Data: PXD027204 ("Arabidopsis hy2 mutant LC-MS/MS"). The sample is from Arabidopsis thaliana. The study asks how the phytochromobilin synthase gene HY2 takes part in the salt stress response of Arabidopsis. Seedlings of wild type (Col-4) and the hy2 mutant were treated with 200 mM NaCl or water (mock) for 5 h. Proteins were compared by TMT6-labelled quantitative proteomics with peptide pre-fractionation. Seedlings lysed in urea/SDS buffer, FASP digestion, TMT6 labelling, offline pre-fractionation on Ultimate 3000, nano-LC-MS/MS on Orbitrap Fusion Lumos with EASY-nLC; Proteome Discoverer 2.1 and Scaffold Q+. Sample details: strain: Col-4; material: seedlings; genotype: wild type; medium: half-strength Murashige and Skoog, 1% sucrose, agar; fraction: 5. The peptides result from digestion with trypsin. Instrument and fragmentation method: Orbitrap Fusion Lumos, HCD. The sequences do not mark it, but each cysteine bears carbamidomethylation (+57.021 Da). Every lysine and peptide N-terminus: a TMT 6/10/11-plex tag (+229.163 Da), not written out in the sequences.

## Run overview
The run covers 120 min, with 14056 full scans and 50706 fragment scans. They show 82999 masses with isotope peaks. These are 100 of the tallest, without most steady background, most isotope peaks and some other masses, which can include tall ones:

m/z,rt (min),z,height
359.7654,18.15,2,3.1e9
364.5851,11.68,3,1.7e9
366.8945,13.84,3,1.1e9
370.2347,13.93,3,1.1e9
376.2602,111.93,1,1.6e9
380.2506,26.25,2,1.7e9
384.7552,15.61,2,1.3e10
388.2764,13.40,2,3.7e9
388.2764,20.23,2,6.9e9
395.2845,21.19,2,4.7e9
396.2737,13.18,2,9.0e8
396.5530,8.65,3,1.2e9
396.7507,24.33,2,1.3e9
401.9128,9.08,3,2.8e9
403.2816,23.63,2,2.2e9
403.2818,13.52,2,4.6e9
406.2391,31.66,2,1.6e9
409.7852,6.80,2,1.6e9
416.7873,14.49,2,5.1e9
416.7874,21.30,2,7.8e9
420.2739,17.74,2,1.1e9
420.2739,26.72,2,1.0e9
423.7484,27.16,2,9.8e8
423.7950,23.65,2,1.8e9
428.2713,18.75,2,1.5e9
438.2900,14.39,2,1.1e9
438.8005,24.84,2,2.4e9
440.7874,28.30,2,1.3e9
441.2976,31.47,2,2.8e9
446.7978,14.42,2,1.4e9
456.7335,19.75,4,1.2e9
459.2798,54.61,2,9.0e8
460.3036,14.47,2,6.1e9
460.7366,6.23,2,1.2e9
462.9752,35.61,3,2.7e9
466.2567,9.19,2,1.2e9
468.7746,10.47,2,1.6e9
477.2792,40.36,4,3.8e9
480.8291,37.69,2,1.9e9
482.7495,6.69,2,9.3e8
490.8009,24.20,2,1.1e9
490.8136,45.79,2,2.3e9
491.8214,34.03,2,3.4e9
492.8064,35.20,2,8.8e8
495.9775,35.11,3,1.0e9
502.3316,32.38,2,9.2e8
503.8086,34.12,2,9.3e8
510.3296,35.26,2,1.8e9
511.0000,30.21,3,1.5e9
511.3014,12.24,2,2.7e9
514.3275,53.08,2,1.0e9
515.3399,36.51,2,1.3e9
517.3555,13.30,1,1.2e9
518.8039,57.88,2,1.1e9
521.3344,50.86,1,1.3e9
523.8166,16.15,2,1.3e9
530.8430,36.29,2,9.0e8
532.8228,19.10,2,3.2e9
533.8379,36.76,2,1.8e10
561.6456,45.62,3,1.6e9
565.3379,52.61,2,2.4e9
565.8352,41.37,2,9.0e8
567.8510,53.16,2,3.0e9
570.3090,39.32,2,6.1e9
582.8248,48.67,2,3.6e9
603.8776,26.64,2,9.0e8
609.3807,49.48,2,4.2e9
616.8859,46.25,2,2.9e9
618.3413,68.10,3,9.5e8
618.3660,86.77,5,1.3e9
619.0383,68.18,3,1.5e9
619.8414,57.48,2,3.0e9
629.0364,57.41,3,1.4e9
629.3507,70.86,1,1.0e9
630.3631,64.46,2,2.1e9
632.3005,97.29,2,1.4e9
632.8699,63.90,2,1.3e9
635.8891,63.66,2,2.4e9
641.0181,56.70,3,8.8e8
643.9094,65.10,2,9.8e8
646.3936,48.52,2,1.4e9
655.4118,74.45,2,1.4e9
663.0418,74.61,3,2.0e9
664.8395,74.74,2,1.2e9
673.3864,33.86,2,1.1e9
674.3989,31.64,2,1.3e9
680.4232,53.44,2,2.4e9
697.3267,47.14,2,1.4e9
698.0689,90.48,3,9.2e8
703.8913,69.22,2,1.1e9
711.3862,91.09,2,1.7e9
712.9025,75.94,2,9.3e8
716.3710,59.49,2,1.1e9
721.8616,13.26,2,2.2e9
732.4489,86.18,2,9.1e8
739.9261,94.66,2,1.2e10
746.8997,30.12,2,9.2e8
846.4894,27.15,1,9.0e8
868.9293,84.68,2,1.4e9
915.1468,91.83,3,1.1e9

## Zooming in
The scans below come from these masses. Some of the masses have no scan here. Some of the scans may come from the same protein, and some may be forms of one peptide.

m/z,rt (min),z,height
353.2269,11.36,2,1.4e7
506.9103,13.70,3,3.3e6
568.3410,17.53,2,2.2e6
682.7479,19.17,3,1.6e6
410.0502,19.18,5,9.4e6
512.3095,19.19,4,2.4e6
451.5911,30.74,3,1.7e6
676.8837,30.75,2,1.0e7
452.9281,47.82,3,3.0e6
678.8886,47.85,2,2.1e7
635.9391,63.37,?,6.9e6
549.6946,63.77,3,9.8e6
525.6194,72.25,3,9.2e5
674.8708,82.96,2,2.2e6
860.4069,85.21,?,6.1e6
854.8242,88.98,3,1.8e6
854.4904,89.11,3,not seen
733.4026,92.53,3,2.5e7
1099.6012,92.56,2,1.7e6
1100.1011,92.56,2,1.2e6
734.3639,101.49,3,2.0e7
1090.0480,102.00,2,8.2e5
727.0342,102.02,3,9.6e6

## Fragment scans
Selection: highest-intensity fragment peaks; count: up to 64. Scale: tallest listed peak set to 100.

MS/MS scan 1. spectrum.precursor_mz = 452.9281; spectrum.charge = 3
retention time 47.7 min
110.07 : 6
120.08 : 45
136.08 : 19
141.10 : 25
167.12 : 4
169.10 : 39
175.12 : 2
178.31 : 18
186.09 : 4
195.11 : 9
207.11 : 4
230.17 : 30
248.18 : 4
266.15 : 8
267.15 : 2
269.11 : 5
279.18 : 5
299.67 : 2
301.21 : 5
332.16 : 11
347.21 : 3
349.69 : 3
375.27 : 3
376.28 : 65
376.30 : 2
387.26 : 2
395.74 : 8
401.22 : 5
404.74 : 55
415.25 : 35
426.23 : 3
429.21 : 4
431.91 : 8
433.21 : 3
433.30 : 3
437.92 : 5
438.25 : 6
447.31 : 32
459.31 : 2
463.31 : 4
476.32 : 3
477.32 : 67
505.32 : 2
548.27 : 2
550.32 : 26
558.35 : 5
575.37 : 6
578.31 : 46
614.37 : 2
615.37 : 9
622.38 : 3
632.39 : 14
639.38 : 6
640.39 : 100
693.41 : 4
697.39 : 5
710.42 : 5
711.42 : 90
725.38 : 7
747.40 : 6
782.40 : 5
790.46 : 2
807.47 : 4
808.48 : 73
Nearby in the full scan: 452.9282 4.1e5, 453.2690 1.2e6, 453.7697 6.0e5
Best candidate: ANYFGQAK
Chance of being right: 99%
Next best: none in contention
Peak identities:
  376.28 y_1
  447.31 y_2
  575.37 y_3
  632.39 y_4
  301.21 b_1
  415.25 b_2
  578.31 b_3
  725.38 b_4
  782.40 b_5
  558.35 y_3-NH3
  615.37 y_4-NH3
  387.26 a_2
  550.32 a_3
  697.39 a_4
  120.08 imm(F)
  136.08 imm(Y)
  230.17 intact tag

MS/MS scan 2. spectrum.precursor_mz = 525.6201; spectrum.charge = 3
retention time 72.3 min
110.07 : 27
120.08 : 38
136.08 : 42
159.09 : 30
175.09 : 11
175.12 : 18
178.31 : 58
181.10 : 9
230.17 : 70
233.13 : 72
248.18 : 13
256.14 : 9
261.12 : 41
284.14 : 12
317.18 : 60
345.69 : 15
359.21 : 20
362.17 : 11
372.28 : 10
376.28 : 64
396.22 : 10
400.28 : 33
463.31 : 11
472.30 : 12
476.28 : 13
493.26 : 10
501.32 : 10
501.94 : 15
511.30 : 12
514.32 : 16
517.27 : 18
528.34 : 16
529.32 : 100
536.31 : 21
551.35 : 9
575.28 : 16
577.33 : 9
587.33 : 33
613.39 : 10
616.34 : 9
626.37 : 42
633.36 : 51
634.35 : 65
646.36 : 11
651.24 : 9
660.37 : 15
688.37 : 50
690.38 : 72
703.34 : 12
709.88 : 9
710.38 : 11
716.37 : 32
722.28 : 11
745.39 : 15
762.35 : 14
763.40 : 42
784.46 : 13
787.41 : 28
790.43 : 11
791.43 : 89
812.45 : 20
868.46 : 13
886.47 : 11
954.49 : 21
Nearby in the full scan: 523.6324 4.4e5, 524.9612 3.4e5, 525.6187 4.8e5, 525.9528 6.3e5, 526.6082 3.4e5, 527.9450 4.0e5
Best candidate: GLEPWEGTSLTR
Chance of being right: 99%
Next best: none in contention
Peak identities:
  175.12 y_1
  476.28 y_4
  577.33 y_5
  634.35 y_6
  763.40 y_7
  400.28 b_2
  529.32 b_3
  626.37 b_4
  812.45 b_5
  616.34 y_6-H2O
  745.39 y_7-H2O
  372.28 a_2
  501.32 a_3
  784.46 a_5
  159.09 imm(W)
  230.17 intact tag

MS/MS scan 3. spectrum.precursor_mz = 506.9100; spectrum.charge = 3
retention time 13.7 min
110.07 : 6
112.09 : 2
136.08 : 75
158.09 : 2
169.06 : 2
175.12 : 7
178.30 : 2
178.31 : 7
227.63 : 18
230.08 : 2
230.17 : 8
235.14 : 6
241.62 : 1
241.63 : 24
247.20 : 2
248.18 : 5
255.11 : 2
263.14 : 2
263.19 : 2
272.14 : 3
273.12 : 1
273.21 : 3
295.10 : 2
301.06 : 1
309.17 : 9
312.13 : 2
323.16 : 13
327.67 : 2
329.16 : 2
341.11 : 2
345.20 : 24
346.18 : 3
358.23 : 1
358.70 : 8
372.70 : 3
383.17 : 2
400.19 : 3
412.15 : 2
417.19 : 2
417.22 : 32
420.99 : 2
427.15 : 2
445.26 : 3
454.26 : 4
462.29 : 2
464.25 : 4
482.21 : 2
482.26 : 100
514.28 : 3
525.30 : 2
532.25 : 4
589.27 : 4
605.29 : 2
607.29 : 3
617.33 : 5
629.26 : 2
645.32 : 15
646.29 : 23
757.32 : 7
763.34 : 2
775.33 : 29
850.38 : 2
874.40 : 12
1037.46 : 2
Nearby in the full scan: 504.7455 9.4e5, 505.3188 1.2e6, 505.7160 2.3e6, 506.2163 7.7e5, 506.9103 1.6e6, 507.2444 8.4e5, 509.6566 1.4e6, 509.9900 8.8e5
Best candidate: N(+0.98)HYVEGGDAGNR
Chance of being right: 99%
Next best: none in contention
Peak identities:
  175.12 y_1
  346.18 y_3
  417.22 y_4
  532.25 y_5
  589.27 y_6
  646.29 y_7
  775.33 y_8
  874.40 y_9
  1037.46 y_10
  345.20 b_1
  482.26 b_2
  241.63 b_2++
  645.32 b_3
  323.16 b_3++
  372.70 b_4++
  158.09 y_1-NH3
  272.14 y_2-NH3
  329.16 y_3-NH3
  400.19 y_4-NH3
  629.26 y_7-NH3
  757.32 y_8-H2O
  464.25 b_2-H2O
  454.26 a_2
  617.33 a_3
  230.08 internal GGD
  235.14 internal YV-CO
  263.14 internal YV
  110.07 imm(H)
  112.09 imm(R-NH3)
  136.08 imm(Y)
  230.17 intact tag

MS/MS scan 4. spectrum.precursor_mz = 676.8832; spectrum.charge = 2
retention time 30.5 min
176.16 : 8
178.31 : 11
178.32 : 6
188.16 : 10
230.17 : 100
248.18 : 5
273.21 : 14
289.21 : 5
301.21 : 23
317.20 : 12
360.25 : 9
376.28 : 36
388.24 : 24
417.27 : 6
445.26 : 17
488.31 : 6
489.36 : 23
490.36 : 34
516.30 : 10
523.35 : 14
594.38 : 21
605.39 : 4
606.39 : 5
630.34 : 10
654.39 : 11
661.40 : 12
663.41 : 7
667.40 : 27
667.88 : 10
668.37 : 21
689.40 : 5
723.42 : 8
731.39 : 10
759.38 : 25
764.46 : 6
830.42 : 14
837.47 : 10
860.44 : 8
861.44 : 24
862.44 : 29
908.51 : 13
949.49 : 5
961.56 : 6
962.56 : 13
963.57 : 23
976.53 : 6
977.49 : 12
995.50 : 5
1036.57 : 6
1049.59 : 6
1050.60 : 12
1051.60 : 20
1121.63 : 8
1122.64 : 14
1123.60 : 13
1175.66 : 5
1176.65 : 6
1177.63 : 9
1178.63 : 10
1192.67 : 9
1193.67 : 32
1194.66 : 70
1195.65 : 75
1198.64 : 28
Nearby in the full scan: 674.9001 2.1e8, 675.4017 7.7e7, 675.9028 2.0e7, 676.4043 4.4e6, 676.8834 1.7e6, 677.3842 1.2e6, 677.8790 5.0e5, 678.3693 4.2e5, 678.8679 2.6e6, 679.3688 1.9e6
Best candidate: SQANEAFK
Chance of being right: 99%
Next best: none in contention
Peak identities:
  376.28 y_1
  523.35 y_2
  594.38 y_3
  723.42 y_4
  837.47 y_5
  908.51 y_6
  1036.57 y_7
  317.20 b_1
  445.26 b_2
  516.30 b_3
  630.34 b_4
  759.38 b_5
  830.42 b_6
  977.49 b_7
  289.21 a_1
  417.27 a_2
  488.31 a_3
  731.39 a_5
  949.49 a_7
  667.88 precursor-H2O++
  668.37 precursor-NH3++
  230.17 intact tag

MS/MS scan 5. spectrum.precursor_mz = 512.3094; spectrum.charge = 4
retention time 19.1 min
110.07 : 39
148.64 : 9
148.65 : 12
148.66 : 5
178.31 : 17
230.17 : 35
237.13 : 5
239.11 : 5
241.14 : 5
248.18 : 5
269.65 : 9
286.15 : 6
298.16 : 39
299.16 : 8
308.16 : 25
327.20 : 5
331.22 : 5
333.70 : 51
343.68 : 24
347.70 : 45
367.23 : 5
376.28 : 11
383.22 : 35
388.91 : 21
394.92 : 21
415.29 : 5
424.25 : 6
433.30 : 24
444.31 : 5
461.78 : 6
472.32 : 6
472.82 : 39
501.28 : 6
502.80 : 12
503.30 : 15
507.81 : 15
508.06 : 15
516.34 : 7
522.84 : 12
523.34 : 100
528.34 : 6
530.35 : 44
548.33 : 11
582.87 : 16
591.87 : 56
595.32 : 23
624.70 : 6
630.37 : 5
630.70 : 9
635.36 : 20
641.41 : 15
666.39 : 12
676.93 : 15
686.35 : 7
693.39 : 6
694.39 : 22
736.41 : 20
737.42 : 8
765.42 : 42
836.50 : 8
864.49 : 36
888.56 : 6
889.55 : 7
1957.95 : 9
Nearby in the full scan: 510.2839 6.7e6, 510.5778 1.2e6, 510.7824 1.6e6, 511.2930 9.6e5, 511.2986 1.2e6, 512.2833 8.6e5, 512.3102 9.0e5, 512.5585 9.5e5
Best candidate: GHGGGVAVHTGKPGK
Chance of being right: 99%
Next best: none in contention
Peak identities:
  376.28 y_1
  433.30 y_2
  530.35 y_3
  444.31 y_4++
  472.82 y_5++
  523.34 y_6++
  591.87 y_7++
  394.92 y_7+++
  641.41 y_8++
  676.93 y_9++
  424.25 b_2
  241.14 b_3++
  269.65 b_4++
  595.32 b_5
  298.16 b_5++
  694.39 b_6
  347.70 b_6++
  765.42 b_7
  383.22 b_7++
  864.49 b_8
  501.28 b_9++
  415.29 y_2-H2O
  582.87 y_7-H2O++
  666.39 a_6
  836.50 a_8
  507.81 precursor-H2O++++
  508.06 precursor-NH3++++
  237.13 internal VH
  239.11 internal HT
  327.20 internal GVAV
  516.34 internal TGK
  110.07 imm(H)
  230.17 intact tag
Probable second peptide in the scan: HTM(+15.99)ALTSDGK, 3+, precursor 512.28. Ions: y_3 548.33, y_4 635.36, b_4 686.35, y_5 736.41

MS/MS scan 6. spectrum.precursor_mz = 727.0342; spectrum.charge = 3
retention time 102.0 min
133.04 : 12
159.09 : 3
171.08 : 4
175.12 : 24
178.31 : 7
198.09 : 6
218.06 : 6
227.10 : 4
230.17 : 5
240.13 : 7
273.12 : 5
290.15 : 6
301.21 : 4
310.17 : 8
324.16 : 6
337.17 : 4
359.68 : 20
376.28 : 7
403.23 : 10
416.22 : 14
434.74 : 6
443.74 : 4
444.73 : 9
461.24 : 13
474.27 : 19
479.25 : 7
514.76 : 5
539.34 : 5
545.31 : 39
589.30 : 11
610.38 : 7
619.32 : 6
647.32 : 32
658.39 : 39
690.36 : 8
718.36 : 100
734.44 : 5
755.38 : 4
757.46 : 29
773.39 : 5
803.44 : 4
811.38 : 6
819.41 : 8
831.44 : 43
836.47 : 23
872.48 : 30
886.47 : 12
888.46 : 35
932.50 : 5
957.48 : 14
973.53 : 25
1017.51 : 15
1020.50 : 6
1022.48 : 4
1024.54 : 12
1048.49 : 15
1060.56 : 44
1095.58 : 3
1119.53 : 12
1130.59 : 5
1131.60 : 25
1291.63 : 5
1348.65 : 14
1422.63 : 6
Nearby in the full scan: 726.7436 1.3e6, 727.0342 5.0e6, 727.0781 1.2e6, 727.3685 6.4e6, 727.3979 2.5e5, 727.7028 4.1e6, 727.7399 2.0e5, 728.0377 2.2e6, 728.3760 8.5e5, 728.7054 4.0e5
Best candidate: ACWALGCASTDVIAAIDR
Chance of being right: 99%
Next best: none in contention
Peak identities:
  175.12 y_1
  290.15 y_2
  403.23 y_3
  474.27 y_4
  545.31 y_5
  658.39 y_6
  757.46 y_7
  872.48 y_8
  973.53 y_9
  1060.56 y_10
  1131.60 y_11
  1291.63 y_12
  1348.65 y_13
  301.21 b_1
  461.24 b_2
  647.32 b_3
  718.36 b_4
  831.44 b_5
  888.46 b_6
  1048.49 b_7
  1119.53 b_8
  1422.63 b_11
  273.12 y_2-NH3
  619.32 a_3
  690.36 a_4
  803.44 a_5
  1020.50 a_7
  218.06 internal GC
  133.04 imm(C(cam))
  159.09 imm(W)
  230.17 intact tag
Probable second peptide in the scan: TPEESLMILVPEAYK, 3+, precursor 726.74. Ions: y_1 376.28, y_2 539.34, y_3 610.38, b_5 773.39, y_5 836.47, b_6 886.47, b_7 1017.51, b_8 1130.59

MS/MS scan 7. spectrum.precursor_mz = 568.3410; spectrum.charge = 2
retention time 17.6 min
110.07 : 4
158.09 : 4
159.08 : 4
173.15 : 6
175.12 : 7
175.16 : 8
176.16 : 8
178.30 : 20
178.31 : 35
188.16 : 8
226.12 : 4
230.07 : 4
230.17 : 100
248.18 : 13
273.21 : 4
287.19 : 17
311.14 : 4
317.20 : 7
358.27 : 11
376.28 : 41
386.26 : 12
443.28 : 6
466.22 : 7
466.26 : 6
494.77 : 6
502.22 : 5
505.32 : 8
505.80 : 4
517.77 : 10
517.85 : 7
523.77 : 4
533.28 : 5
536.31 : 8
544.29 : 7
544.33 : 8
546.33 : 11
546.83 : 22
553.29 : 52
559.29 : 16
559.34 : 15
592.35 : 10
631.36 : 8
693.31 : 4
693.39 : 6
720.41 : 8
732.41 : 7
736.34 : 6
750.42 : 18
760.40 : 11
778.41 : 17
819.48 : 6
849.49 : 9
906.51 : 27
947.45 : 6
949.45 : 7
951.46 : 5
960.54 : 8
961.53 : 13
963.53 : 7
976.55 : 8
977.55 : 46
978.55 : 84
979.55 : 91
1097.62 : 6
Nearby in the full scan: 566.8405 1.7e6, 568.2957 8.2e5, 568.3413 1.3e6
Best candidate: GVGTSEK
Chance of being right: 99%
Next best: none in contention
Peak identities:
  376.28 y_1
  505.32 y_2
  592.35 y_3
  750.42 y_5
  849.49 y_6
  287.19 b_1
  386.26 b_2
  443.28 b_3
  544.33 b_4
  631.36 b_5
  760.40 b_6
  732.41 y_5-H2O
  358.27 a_2
  559.34 precursor-H2O++
  230.17 intact tag

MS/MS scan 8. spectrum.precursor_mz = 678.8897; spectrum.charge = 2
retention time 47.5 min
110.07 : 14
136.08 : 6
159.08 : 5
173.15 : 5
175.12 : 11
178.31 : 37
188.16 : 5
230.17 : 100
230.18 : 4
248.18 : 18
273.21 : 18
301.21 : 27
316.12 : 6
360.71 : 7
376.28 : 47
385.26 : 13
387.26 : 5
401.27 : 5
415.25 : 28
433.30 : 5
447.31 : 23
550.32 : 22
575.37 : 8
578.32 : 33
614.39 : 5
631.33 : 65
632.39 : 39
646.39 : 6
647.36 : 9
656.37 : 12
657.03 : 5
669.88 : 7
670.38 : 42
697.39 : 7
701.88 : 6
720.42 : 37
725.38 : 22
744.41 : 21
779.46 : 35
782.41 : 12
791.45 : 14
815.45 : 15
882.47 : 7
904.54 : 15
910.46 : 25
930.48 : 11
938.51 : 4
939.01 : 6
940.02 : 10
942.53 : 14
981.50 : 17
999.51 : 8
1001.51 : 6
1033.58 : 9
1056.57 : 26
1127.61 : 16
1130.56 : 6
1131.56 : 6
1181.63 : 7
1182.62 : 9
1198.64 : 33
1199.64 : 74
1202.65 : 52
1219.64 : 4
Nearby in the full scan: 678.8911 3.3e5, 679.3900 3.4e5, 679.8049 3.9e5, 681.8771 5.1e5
The same neutral mass as scan 1, in a different charge state and at about the same time. The peaks in common include scan 1's b_2, b_3, b_4, b_5, y_1, y_2, y_3 and y_4.
Best candidate: ANYFGQAK
Chance of being right: 99%
Next best: none in contention
Peak identities:
  376.28 y_1
  447.31 y_2
  575.37 y_3
  632.39 y_4
  779.46 y_5
  942.53 y_6
  1056.57 y_7
  301.21 b_1
  415.25 b_2
  578.32 b_3
  725.38 b_4
  782.41 b_5
  910.46 b_6
  981.50 b_7
  273.21 a_1
  387.26 a_2
  550.32 a_3
  697.39 a_4
  882.47 a_6
  669.88 precursor-H2O++
  670.38 precursor-NH3++
  136.08 imm(Y)
  230.17 intact tag

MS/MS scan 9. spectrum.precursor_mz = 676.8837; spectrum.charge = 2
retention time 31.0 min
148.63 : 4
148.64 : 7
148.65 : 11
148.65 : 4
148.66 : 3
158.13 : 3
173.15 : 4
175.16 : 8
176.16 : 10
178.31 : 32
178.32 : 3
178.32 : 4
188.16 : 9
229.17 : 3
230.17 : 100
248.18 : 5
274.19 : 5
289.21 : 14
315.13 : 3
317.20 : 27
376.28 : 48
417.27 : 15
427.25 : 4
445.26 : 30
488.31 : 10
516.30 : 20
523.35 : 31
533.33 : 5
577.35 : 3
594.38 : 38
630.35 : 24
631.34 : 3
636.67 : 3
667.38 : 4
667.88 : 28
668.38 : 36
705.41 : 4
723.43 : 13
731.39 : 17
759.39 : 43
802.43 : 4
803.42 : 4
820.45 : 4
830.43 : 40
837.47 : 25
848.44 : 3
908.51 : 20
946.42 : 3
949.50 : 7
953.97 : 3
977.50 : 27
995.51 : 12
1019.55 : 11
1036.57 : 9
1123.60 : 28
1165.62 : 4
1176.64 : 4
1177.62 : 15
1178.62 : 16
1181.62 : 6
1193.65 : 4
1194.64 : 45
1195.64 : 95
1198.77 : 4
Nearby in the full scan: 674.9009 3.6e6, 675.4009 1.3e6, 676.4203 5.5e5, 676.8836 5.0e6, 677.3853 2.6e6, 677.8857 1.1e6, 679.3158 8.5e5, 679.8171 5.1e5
Same precursor as scan 4. The peaks in common include scan 4's b_7, y_1, y_2, y_3, y_4, y_5, y_6 and y_7.
Best candidate: SQANEAFK
Chance of being right: 99%
Next best: none in contention
Peak identities:
  376.28 y_1
  523.35 y_2
  594.38 y_3
  723.43 y_4
  837.47 y_5
  908.51 y_6
  1036.57 y_7
  317.20 b_1
  445.26 b_2
  516.30 b_3
  630.35 b_4
  759.39 b_5
  830.43 b_6
  977.50 b_7
  577.35 y_3-NH3
  705.41 y_4-H2O
  820.45 y_5-NH3
  1019.55 y_7-NH3
  427.25 b_2-H2O
  289.21 a_1
  417.27 a_2
  488.31 a_3
  731.39 a_5
  802.43 a_6
  949.50 a_7
  667.88 precursor-H2O++
  668.38 precursor-NH3++
  315.13 internal ANE
  230.17 intact tag

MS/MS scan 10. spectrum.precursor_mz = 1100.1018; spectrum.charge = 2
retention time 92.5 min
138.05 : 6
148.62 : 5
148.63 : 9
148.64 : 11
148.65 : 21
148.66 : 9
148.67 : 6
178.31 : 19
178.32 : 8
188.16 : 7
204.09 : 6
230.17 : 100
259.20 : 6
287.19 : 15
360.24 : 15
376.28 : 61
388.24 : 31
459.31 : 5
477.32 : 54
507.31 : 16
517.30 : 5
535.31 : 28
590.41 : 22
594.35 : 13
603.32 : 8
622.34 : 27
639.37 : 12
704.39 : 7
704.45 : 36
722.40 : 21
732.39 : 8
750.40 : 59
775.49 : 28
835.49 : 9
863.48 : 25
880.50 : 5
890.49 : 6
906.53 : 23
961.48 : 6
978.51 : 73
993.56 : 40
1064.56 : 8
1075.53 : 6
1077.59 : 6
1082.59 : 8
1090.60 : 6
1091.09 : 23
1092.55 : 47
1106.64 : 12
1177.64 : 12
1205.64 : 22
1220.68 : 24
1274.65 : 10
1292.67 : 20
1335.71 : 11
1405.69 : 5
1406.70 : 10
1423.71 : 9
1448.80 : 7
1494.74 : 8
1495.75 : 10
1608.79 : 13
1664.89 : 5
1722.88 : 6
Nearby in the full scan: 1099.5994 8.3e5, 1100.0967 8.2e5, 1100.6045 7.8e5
Best candidate: GTFSQLDNLSMANITK isolated at M+1
Chance of being right: 99%
Next best: none in contention
Peak identities:
  376.28 y_1
  477.32 y_2
  590.41 y_3
  704.45 y_4
  775.49 y_5
  906.53 y_6
  993.56 y_7
  1106.64 y_8
  1220.68 y_9
  1335.71 y_10
  1448.80 y_11
  287.19 b_1
  388.24 b_2
  535.31 b_3
  622.34 b_4
  750.40 b_5
  863.48 b_6
  978.51 b_7
  1092.55 b_8
  1205.64 b_9
  1292.67 b_10
  1423.71 b_11
  1494.74 b_12
  1608.79 b_13
  459.31 y_2-H2O
  517.30 b_3-H2O
  732.39 b_5-H2O
  961.48 b_7-NH3
  1075.53 b_8-NH3
  1274.65 b_10-H2O
  259.20 a_1
  360.24 a_2
  507.31 a_3
  594.35 a_4
  722.40 a_5
  835.49 a_6
  1064.56 a_8
  1177.64 a_9
  1090.60 precursor-H2O++
  1091.09 precursor-NH3++
  230.17 intact tag
  1495.75 b_12 isotope

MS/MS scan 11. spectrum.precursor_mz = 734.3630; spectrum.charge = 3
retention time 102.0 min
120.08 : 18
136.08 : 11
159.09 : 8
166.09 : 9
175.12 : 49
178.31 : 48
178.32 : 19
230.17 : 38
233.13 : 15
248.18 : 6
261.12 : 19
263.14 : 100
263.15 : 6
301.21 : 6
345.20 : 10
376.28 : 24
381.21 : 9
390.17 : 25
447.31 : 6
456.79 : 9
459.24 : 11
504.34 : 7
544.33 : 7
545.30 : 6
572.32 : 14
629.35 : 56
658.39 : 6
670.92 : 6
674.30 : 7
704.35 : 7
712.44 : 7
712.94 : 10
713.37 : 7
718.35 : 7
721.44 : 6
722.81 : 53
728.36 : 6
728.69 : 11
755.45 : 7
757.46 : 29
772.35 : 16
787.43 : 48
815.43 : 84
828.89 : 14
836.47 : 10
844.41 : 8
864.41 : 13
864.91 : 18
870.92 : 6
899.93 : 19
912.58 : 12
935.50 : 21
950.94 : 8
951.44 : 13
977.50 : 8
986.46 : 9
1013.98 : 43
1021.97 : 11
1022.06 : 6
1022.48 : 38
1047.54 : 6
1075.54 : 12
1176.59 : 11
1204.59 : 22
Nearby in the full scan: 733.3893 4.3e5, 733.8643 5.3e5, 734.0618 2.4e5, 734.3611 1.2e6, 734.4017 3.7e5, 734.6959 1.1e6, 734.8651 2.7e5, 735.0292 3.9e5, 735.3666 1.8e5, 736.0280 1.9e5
Best candidate: ACWALGCASTDVIAAIDR, carrying a sodium ion in place of a proton (+21.982 Da) at an undetermined site
Chance of being right: 40%
Next best: none in contention
Peak identities:
  175.12 y_1
  545.30 y_5
  658.39 y_6
  757.46 y_7
  870.92 y_16++
  950.94 y_17++
  301.21 b_1
  718.35 b_4
  977.50 y_9-H2O
  728.36 precursor-H2O+++
  728.69 precursor-NH3+++
  159.09 imm(W)
  230.17 intact tag
  951.44 y_17++ isotope

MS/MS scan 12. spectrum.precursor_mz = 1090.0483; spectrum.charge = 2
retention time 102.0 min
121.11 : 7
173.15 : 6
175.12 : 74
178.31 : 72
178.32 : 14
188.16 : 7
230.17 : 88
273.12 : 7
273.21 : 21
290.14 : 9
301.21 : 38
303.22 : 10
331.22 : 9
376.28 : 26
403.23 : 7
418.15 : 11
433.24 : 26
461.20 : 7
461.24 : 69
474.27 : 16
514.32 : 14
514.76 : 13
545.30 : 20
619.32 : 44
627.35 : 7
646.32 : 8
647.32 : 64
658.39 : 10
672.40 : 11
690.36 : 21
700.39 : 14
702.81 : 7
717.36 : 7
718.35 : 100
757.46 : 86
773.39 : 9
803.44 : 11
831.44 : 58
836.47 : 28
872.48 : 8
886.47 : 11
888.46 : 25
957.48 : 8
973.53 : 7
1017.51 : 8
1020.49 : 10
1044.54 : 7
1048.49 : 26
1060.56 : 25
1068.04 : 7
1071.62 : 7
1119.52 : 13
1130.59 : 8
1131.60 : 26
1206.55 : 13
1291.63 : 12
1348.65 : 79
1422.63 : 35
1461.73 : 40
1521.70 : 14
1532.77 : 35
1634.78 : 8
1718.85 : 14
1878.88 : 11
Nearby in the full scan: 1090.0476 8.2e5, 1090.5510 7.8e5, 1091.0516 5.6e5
Same neutral mass as scan 6, at another charge and at about the same time. The peaks in common include scan 6's y_6, y_7, y_8, y_9, y_10, y_11, y_12 and y_13.
Best candidate: ACWALGCASTDVIAAIDR
Chance of being right: 99%
Next best: none in contention
Peak identities:
  175.12 y_1
  290.14 y_2
  403.23 y_3
  474.27 y_4
  545.30 y_5
  658.39 y_6
  757.46 y_7
  872.48 y_8
  973.53 y_9
  1060.56 y_10
  1131.60 y_11
  1291.63 y_12
  646.32 y_12++
  1348.65 y_13
  1461.73 y_14
  1532.77 y_15
  1718.85 y_16
  1878.88 y_17
  301.21 b_1
  461.24 b_2
  647.32 b_3
  718.35 b_4
  831.44 b_5
  888.46 b_6
  1048.49 b_7
  1119.52 b_8
  1206.55 b_9
  1422.63 b_11
  1521.70 b_12
  1634.78 b_13
  273.12 y_2-NH3
  273.21 a_1
  433.24 a_2
  619.32 a_3
  690.36 a_4
  803.44 a_5
  1020.49 a_7
  418.15 internal CWA
  230.17 intact tag

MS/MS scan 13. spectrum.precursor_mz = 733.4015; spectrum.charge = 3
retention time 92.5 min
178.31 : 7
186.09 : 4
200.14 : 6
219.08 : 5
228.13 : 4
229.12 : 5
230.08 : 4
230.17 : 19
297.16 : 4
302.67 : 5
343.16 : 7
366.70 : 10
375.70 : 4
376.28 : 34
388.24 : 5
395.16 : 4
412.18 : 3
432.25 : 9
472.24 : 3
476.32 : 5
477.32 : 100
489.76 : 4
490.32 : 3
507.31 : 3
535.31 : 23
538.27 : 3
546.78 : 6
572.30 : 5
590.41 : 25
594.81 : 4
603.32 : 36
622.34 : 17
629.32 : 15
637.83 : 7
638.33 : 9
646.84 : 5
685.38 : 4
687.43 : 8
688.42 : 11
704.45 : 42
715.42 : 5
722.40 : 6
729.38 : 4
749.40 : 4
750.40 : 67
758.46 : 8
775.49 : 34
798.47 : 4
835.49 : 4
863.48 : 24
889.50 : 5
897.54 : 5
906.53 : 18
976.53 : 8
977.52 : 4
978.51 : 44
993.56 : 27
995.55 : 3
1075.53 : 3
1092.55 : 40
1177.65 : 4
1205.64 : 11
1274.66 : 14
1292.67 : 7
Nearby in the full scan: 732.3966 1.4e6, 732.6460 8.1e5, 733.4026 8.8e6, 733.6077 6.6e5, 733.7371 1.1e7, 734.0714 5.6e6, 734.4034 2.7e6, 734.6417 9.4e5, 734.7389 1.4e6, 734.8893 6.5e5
Best candidate: GTFSQLDNLSMANITK
Chance of being right: 99%
Next best: none in contention
Peak identities:
  376.28 y_1
  477.32 y_2
  590.41 y_3
  704.45 y_4
  775.49 y_5
  906.53 y_6
  993.56 y_7
  388.24 b_2
  535.31 b_3
  622.34 b_4
  750.40 b_5
  863.48 b_6
  978.51 b_7
  1092.55 b_8
  1205.64 b_9
  1292.67 b_10
  687.43 y_4-NH3
  758.46 y_5-NH3
  889.50 y_6-NH3
  976.53 y_7-NH3
  1075.53 b_8-NH3
  1274.66 b_10-H2O
  507.31 a_3
  722.40 a_5
  835.49 a_6
  1177.65 a_9
  186.09 internal AN
  200.14 internal NL-CO
  219.08 internal SM
  228.13 internal NL
  229.12 internal LD
  230.08 internal DN
  343.16 internal LDN
  230.17 intact tag

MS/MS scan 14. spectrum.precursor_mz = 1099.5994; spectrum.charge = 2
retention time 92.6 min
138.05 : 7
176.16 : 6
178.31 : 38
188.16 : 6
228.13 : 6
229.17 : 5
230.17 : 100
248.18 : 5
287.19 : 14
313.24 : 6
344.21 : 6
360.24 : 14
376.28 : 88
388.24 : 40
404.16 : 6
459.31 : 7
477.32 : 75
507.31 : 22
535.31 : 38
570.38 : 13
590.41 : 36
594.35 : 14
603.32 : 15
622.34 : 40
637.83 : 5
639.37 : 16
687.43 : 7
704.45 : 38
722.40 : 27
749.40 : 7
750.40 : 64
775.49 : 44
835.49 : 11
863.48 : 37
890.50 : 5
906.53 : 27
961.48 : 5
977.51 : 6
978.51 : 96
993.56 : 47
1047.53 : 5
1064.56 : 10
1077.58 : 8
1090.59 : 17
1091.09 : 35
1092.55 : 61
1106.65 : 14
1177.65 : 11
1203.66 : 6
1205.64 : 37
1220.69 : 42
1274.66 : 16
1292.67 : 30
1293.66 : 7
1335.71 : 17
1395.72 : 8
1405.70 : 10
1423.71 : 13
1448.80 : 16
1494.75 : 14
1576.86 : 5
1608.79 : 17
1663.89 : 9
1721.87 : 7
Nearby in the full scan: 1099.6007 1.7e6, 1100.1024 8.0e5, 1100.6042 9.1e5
Same neutral mass as scan 13, in a different charge state and at about the same time. Recurring here: scan 13's b_10, y_1, y_2, y_3, y_4, y_5, y_6 and y_7.
Best candidate: GTFSQLDNLSMANITK
Chance of being right: 99%
Next best: none in contention
Peak identities:
  376.28 y_1
  477.32 y_2
  590.41 y_3
  704.45 y_4
  775.49 y_5
  906.53 y_6
  993.56 y_7
  1106.65 y_8
  1220.69 y_9
  1335.71 y_10
  1448.80 y_11
  1576.86 y_12
  1663.89 y_13
  287.19 b_1
  388.24 b_2
  535.31 b_3
  622.34 b_4
  750.40 b_5
  863.48 b_6
  978.51 b_7
  1092.55 b_8
  1205.64 b_9
  1292.67 b_10
  1423.71 b_11
  1494.75 b_12
  1608.79 b_13
  1721.87 b_14
  459.31 y_2-H2O
  687.43 y_4-NH3
  1203.66 y_9-NH3
  961.48 b_7-NH3
  1274.66 b_10-H2O
  1405.70 b_11-H2O
  360.24 a_2
  507.31 a_3
  594.35 a_4
  722.40 a_5
  835.49 a_6
  1064.56 a_8
  1177.65 a_9
  1395.72 a_11
  1090.59 precursor-H2O++
  1091.09 precursor-NH3++
  228.13 internal NL
  404.16 internal SMAN
  230.17 intact tag

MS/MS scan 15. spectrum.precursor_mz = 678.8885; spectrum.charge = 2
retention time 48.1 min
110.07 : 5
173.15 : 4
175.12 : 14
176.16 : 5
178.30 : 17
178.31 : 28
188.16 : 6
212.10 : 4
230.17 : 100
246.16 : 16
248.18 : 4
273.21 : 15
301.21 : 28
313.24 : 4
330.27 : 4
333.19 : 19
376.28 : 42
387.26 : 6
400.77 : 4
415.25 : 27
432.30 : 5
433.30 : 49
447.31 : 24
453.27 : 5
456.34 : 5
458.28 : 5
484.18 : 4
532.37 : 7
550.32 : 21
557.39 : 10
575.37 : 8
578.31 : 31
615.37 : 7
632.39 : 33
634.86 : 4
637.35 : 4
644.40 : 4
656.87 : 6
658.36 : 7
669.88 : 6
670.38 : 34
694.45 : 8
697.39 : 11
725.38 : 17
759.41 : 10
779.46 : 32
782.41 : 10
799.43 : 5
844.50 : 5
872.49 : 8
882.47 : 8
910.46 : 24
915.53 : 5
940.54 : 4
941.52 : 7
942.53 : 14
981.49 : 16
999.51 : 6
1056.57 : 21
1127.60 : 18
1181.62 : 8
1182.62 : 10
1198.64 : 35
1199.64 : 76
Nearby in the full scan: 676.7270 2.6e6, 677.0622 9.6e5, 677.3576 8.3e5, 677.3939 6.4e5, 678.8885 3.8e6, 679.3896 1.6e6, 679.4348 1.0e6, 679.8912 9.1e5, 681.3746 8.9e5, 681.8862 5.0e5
Same neutral mass as scan 1, at another charge and at about the same time. Recurring here: that scan's b_2, b_3, b_4, b_5, y_1, y_2, y_3 and y_4.
Best candidate: ANYFGQAK
Chance of being right: 99%
Next best: none in contention
Peak identities:
  376.28 y_1
  447.31 y_2
  575.37 y_3
  632.39 y_4
  779.46 y_5
  942.53 y_6
  1056.57 y_7
  301.21 b_1
  415.25 b_2
  578.31 b_3
  725.38 b_4
  782.41 b_5
  910.46 b_6
  981.49 b_7
  615.37 y_4-NH3
  273.21 a_1
  387.26 a_2
  550.32 a_3
  697.39 a_4
  882.47 a_6
  669.88 precursor-H2O++
  670.38 precursor-NH3++
  230.17 intact tag

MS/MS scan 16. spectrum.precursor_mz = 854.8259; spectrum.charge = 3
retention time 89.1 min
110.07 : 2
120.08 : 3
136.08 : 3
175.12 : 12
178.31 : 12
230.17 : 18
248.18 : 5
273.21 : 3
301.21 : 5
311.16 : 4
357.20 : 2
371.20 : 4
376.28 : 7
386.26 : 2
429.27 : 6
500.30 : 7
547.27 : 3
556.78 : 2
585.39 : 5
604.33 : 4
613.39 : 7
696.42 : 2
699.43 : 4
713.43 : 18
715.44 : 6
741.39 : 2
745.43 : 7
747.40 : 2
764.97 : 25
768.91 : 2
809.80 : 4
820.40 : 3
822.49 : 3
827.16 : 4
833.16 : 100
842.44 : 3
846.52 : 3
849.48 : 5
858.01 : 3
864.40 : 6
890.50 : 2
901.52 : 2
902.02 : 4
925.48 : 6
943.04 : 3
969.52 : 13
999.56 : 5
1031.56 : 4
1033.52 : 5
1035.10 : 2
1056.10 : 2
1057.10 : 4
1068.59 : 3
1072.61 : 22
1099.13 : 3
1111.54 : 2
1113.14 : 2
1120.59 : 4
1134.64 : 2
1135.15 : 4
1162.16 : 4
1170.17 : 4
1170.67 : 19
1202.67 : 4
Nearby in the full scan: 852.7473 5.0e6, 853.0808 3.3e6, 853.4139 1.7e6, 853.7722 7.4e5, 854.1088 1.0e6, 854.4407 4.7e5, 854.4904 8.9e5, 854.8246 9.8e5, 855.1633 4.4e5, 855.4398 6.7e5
Best candidate: AQALM(+15.99)SADVKPEQFAILVR isolated at M+1
Chance of being right: 99%
Next best: none in contention
Peak identities:
  175.12 y_1
  846.52 y_7
  1072.61 y_9
  715.44 y_10++
  764.97 y_11++
  822.49 y_12++
  858.01 y_13++
  901.52 y_14++
  301.21 b_1
  429.27 b_2
  500.30 b_3
  613.39 b_4
  1033.52 b_8
  745.43 b_10++
  1031.56 b_15++
  696.42 b_5-CH4SO
  969.52 b_8-CH4SO
  1068.59 b_9-CH4SO
  273.21 a_1
  585.39 a_4
  833.16 precursor-CH4SO+++
  120.08 imm(F)
  230.17 intact tag
  902.02 y_14++ isotope

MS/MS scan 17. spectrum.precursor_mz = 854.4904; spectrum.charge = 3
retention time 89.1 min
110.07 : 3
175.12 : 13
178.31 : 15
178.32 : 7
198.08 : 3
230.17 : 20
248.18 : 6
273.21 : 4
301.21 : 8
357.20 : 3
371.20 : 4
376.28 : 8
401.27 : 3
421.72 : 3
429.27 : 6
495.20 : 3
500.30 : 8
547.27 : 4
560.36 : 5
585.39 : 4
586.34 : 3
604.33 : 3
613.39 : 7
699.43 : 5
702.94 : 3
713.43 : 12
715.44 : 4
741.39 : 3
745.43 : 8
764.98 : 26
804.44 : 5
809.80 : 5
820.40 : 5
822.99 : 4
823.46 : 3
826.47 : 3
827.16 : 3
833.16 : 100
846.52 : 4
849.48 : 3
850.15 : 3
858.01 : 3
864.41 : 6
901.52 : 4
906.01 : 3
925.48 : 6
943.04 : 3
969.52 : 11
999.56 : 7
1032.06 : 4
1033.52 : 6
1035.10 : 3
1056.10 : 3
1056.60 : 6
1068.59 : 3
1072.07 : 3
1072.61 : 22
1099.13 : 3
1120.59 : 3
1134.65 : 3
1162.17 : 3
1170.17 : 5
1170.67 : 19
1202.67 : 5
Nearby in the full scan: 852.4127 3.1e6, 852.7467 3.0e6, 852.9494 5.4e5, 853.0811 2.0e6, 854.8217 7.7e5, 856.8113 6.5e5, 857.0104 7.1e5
Best candidate: AQALM(+15.99)SADVKPEQFAILVR
Chance of being right: 99%
Next best: none in contention
Peak identities:
  175.12 y_1
  846.52 y_7
  1072.61 y_9
  715.44 y_10++
  764.98 y_11++
  858.01 y_13++
  901.52 y_14++
  301.21 b_1
  429.27 b_2
  500.30 b_3
  613.39 b_4
  1033.52 b_8
  745.43 b_10++
  969.52 b_8-CH4SO
  1068.59 b_9-CH4SO
  273.21 a_1
  401.27 a_2
  585.39 a_4
  833.16 precursor-CH4SO+++
  230.17 intact tag

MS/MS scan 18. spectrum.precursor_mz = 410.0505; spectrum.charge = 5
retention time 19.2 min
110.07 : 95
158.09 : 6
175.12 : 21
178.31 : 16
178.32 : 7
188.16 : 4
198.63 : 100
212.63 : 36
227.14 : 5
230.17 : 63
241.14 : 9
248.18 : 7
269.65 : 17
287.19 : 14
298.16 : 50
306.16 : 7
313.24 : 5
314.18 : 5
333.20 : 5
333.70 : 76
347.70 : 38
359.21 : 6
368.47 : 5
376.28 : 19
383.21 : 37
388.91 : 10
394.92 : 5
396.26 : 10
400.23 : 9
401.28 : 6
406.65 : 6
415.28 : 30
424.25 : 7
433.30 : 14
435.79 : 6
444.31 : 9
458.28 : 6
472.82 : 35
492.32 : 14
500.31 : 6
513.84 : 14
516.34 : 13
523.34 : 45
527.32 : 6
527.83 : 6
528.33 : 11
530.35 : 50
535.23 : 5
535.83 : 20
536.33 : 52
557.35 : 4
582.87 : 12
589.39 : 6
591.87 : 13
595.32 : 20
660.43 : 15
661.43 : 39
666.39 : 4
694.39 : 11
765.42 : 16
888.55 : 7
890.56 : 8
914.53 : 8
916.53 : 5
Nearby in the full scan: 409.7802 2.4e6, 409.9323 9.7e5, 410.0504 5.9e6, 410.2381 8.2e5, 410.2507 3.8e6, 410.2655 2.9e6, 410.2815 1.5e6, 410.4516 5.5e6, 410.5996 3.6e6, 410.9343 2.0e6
The same neutral mass as scan 5, at another charge and at about the same time. Recurring here: scan 5's y_1, y_2, y_3, y_4++, y_5++, y_6++, y_7++ and y_7+++.
Best candidate: GHGGGVAVHTGKPGK
Chance of being right: 99%
Next best: none in contention
Peak identities:
  376.28 y_1
  433.30 y_2
  530.35 y_3
  444.31 y_4++
  472.82 y_5++
  523.34 y_6++
  591.87 y_7++
  394.92 y_7+++
  287.19 b_1
  424.25 b_2
  212.63 b_2++
  241.14 b_3++
  269.65 b_4++
  595.32 b_5
  298.16 b_5++
  694.39 b_6
  347.70 b_6++
  765.42 b_7
  383.21 b_7++
  582.87 y_7-H2O++
  396.26 a_2
  666.39 a_6
  406.65 precursor-NH3^5
  516.34 internal TGK
  110.07 imm(H)
  230.17 intact tag

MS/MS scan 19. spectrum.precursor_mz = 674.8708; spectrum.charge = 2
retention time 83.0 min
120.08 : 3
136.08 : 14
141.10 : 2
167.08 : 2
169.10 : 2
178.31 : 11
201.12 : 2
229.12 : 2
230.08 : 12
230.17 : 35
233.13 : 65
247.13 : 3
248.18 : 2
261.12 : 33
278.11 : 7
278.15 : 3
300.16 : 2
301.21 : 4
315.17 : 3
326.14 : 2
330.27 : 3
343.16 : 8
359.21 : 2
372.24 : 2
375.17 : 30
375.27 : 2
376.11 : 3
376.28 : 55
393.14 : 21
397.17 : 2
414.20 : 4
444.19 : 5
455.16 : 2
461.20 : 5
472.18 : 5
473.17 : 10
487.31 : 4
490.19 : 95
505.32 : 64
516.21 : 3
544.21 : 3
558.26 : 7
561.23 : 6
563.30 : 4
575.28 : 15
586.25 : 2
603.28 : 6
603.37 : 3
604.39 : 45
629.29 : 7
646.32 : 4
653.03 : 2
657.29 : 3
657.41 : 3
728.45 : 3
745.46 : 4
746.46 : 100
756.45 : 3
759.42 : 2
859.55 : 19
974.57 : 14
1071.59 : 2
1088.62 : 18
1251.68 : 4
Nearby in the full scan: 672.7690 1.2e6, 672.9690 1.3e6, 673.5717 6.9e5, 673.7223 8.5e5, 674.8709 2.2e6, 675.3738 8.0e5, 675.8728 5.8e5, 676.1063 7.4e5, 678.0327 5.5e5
Best candidate: unidentified

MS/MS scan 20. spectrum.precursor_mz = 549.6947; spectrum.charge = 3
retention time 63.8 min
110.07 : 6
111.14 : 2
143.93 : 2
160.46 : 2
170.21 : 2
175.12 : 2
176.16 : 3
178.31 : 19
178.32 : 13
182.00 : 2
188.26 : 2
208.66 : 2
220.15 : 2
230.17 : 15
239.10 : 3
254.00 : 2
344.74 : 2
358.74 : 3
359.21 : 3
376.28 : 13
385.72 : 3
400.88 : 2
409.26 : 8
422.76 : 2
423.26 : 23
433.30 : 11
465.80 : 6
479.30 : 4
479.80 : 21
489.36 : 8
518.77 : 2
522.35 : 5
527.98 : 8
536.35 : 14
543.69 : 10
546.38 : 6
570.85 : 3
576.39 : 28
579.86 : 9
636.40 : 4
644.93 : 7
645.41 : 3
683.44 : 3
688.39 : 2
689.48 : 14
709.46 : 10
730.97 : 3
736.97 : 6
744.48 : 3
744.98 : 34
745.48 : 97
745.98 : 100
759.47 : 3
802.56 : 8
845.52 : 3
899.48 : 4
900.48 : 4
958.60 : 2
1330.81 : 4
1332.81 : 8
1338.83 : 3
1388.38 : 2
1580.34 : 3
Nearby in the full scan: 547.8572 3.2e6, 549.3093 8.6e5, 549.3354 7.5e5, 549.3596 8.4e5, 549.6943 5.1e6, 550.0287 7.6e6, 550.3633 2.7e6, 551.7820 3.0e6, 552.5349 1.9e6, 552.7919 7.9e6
Best candidate: EKELISLK
Chance of being right: 99%
Next best: none in contention
Peak identities:
  376.28 y_1
  489.36 y_2
  576.39 y_3
  689.48 y_4
  802.56 y_5
  644.93 y_7++
  359.21 b_1
  358.74 b_2++
  845.52 b_3
  423.26 b_3++
  958.60 b_4
  479.80 b_4++
  536.35 b_5++
  579.86 b_6++
  636.40 b_7++
  570.85 b_6-H2O++
  543.69 precursor-H2O+++
  230.17 intact tag

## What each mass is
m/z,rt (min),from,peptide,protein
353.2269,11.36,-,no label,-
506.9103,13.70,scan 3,N(+0.98)HYVEGGDAGNR,RPL7B (or a close relative)
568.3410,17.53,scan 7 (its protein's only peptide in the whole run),GVGTSEK,INO80 complex subunit B-like conserved region domain-containing protein (A0A654EJ13) (rests on one peptide)
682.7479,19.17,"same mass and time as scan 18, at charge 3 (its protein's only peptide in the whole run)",GHGGGVAVHTGKPGK,RD22 (rests on one peptide)
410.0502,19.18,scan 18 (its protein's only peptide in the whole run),GHGGGVAVHTGKPGK,RD22 (rests on one peptide)
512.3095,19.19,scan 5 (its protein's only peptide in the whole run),GHGGGVAVHTGKPGK,RD22 (rests on one peptide)
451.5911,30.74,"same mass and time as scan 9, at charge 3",SQANEAFK,PAPP5
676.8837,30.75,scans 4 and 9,SQANEAFK,PAPP5
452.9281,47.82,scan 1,ANYFGQAK,SBTI1.1
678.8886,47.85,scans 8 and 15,ANYFGQAK,SBTI1.1
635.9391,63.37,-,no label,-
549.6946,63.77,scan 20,EKELISLK,RPL7B
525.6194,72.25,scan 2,GLEPWEGTSLTR,OSCA3.1
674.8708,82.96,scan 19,no label,-
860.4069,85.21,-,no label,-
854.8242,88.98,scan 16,AQALM(+15.99)SADVKPEQFAILVR isolated at M+1,OSCA3.1
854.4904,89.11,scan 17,AQALM(+15.99)SADVKPEQFAILVR,OSCA3.1
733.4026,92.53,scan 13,GTFSQLDNLSMANITK,OSCA3.1
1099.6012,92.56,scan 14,GTFSQLDNLSMANITK,OSCA3.1
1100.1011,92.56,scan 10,GTFSQLDNLSMANITK isolated at M+1,OSCA3.1
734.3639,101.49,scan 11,"ACWALGCASTDVIAAIDR and a sodium ion in place of a proton (+21.982 Da), position not fixed by the fragments (only a guess)","SBTI1.1, if the peptide is right"
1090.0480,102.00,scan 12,ACWALGCASTDVIAAIDR,SBTI1.1
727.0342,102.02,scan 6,ACWALGCASTDVIAAIDR,SBTI1.1

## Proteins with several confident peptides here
- Scans 1, 6, 8, 12 and 15: 2 peptides of Subtilisin-like protease SBT1.1 (SBTI1.1, Q84WS0). These scans cover residues 241-248 and 265-282 of its 774 residues. Scan 11 may belong here too.
- Scans 2, 10, 13, 14, 16 and 17: 3 peptides of Hyperosmolality-gated Ca2+ permeable channel 3.1 (OSCA3.1, Q9C8G5). These scans cover residues 45-56, 129-144 and 179-197 of its 724 residues.
- Scans 3 and 20: 2 peptides of Large ribosomal subunit protein uL30y (RPL7B, P60040). These scans cover residues 59-66 and 219-230 of its 242 residues. 1 of the peptides could also come from a close relative.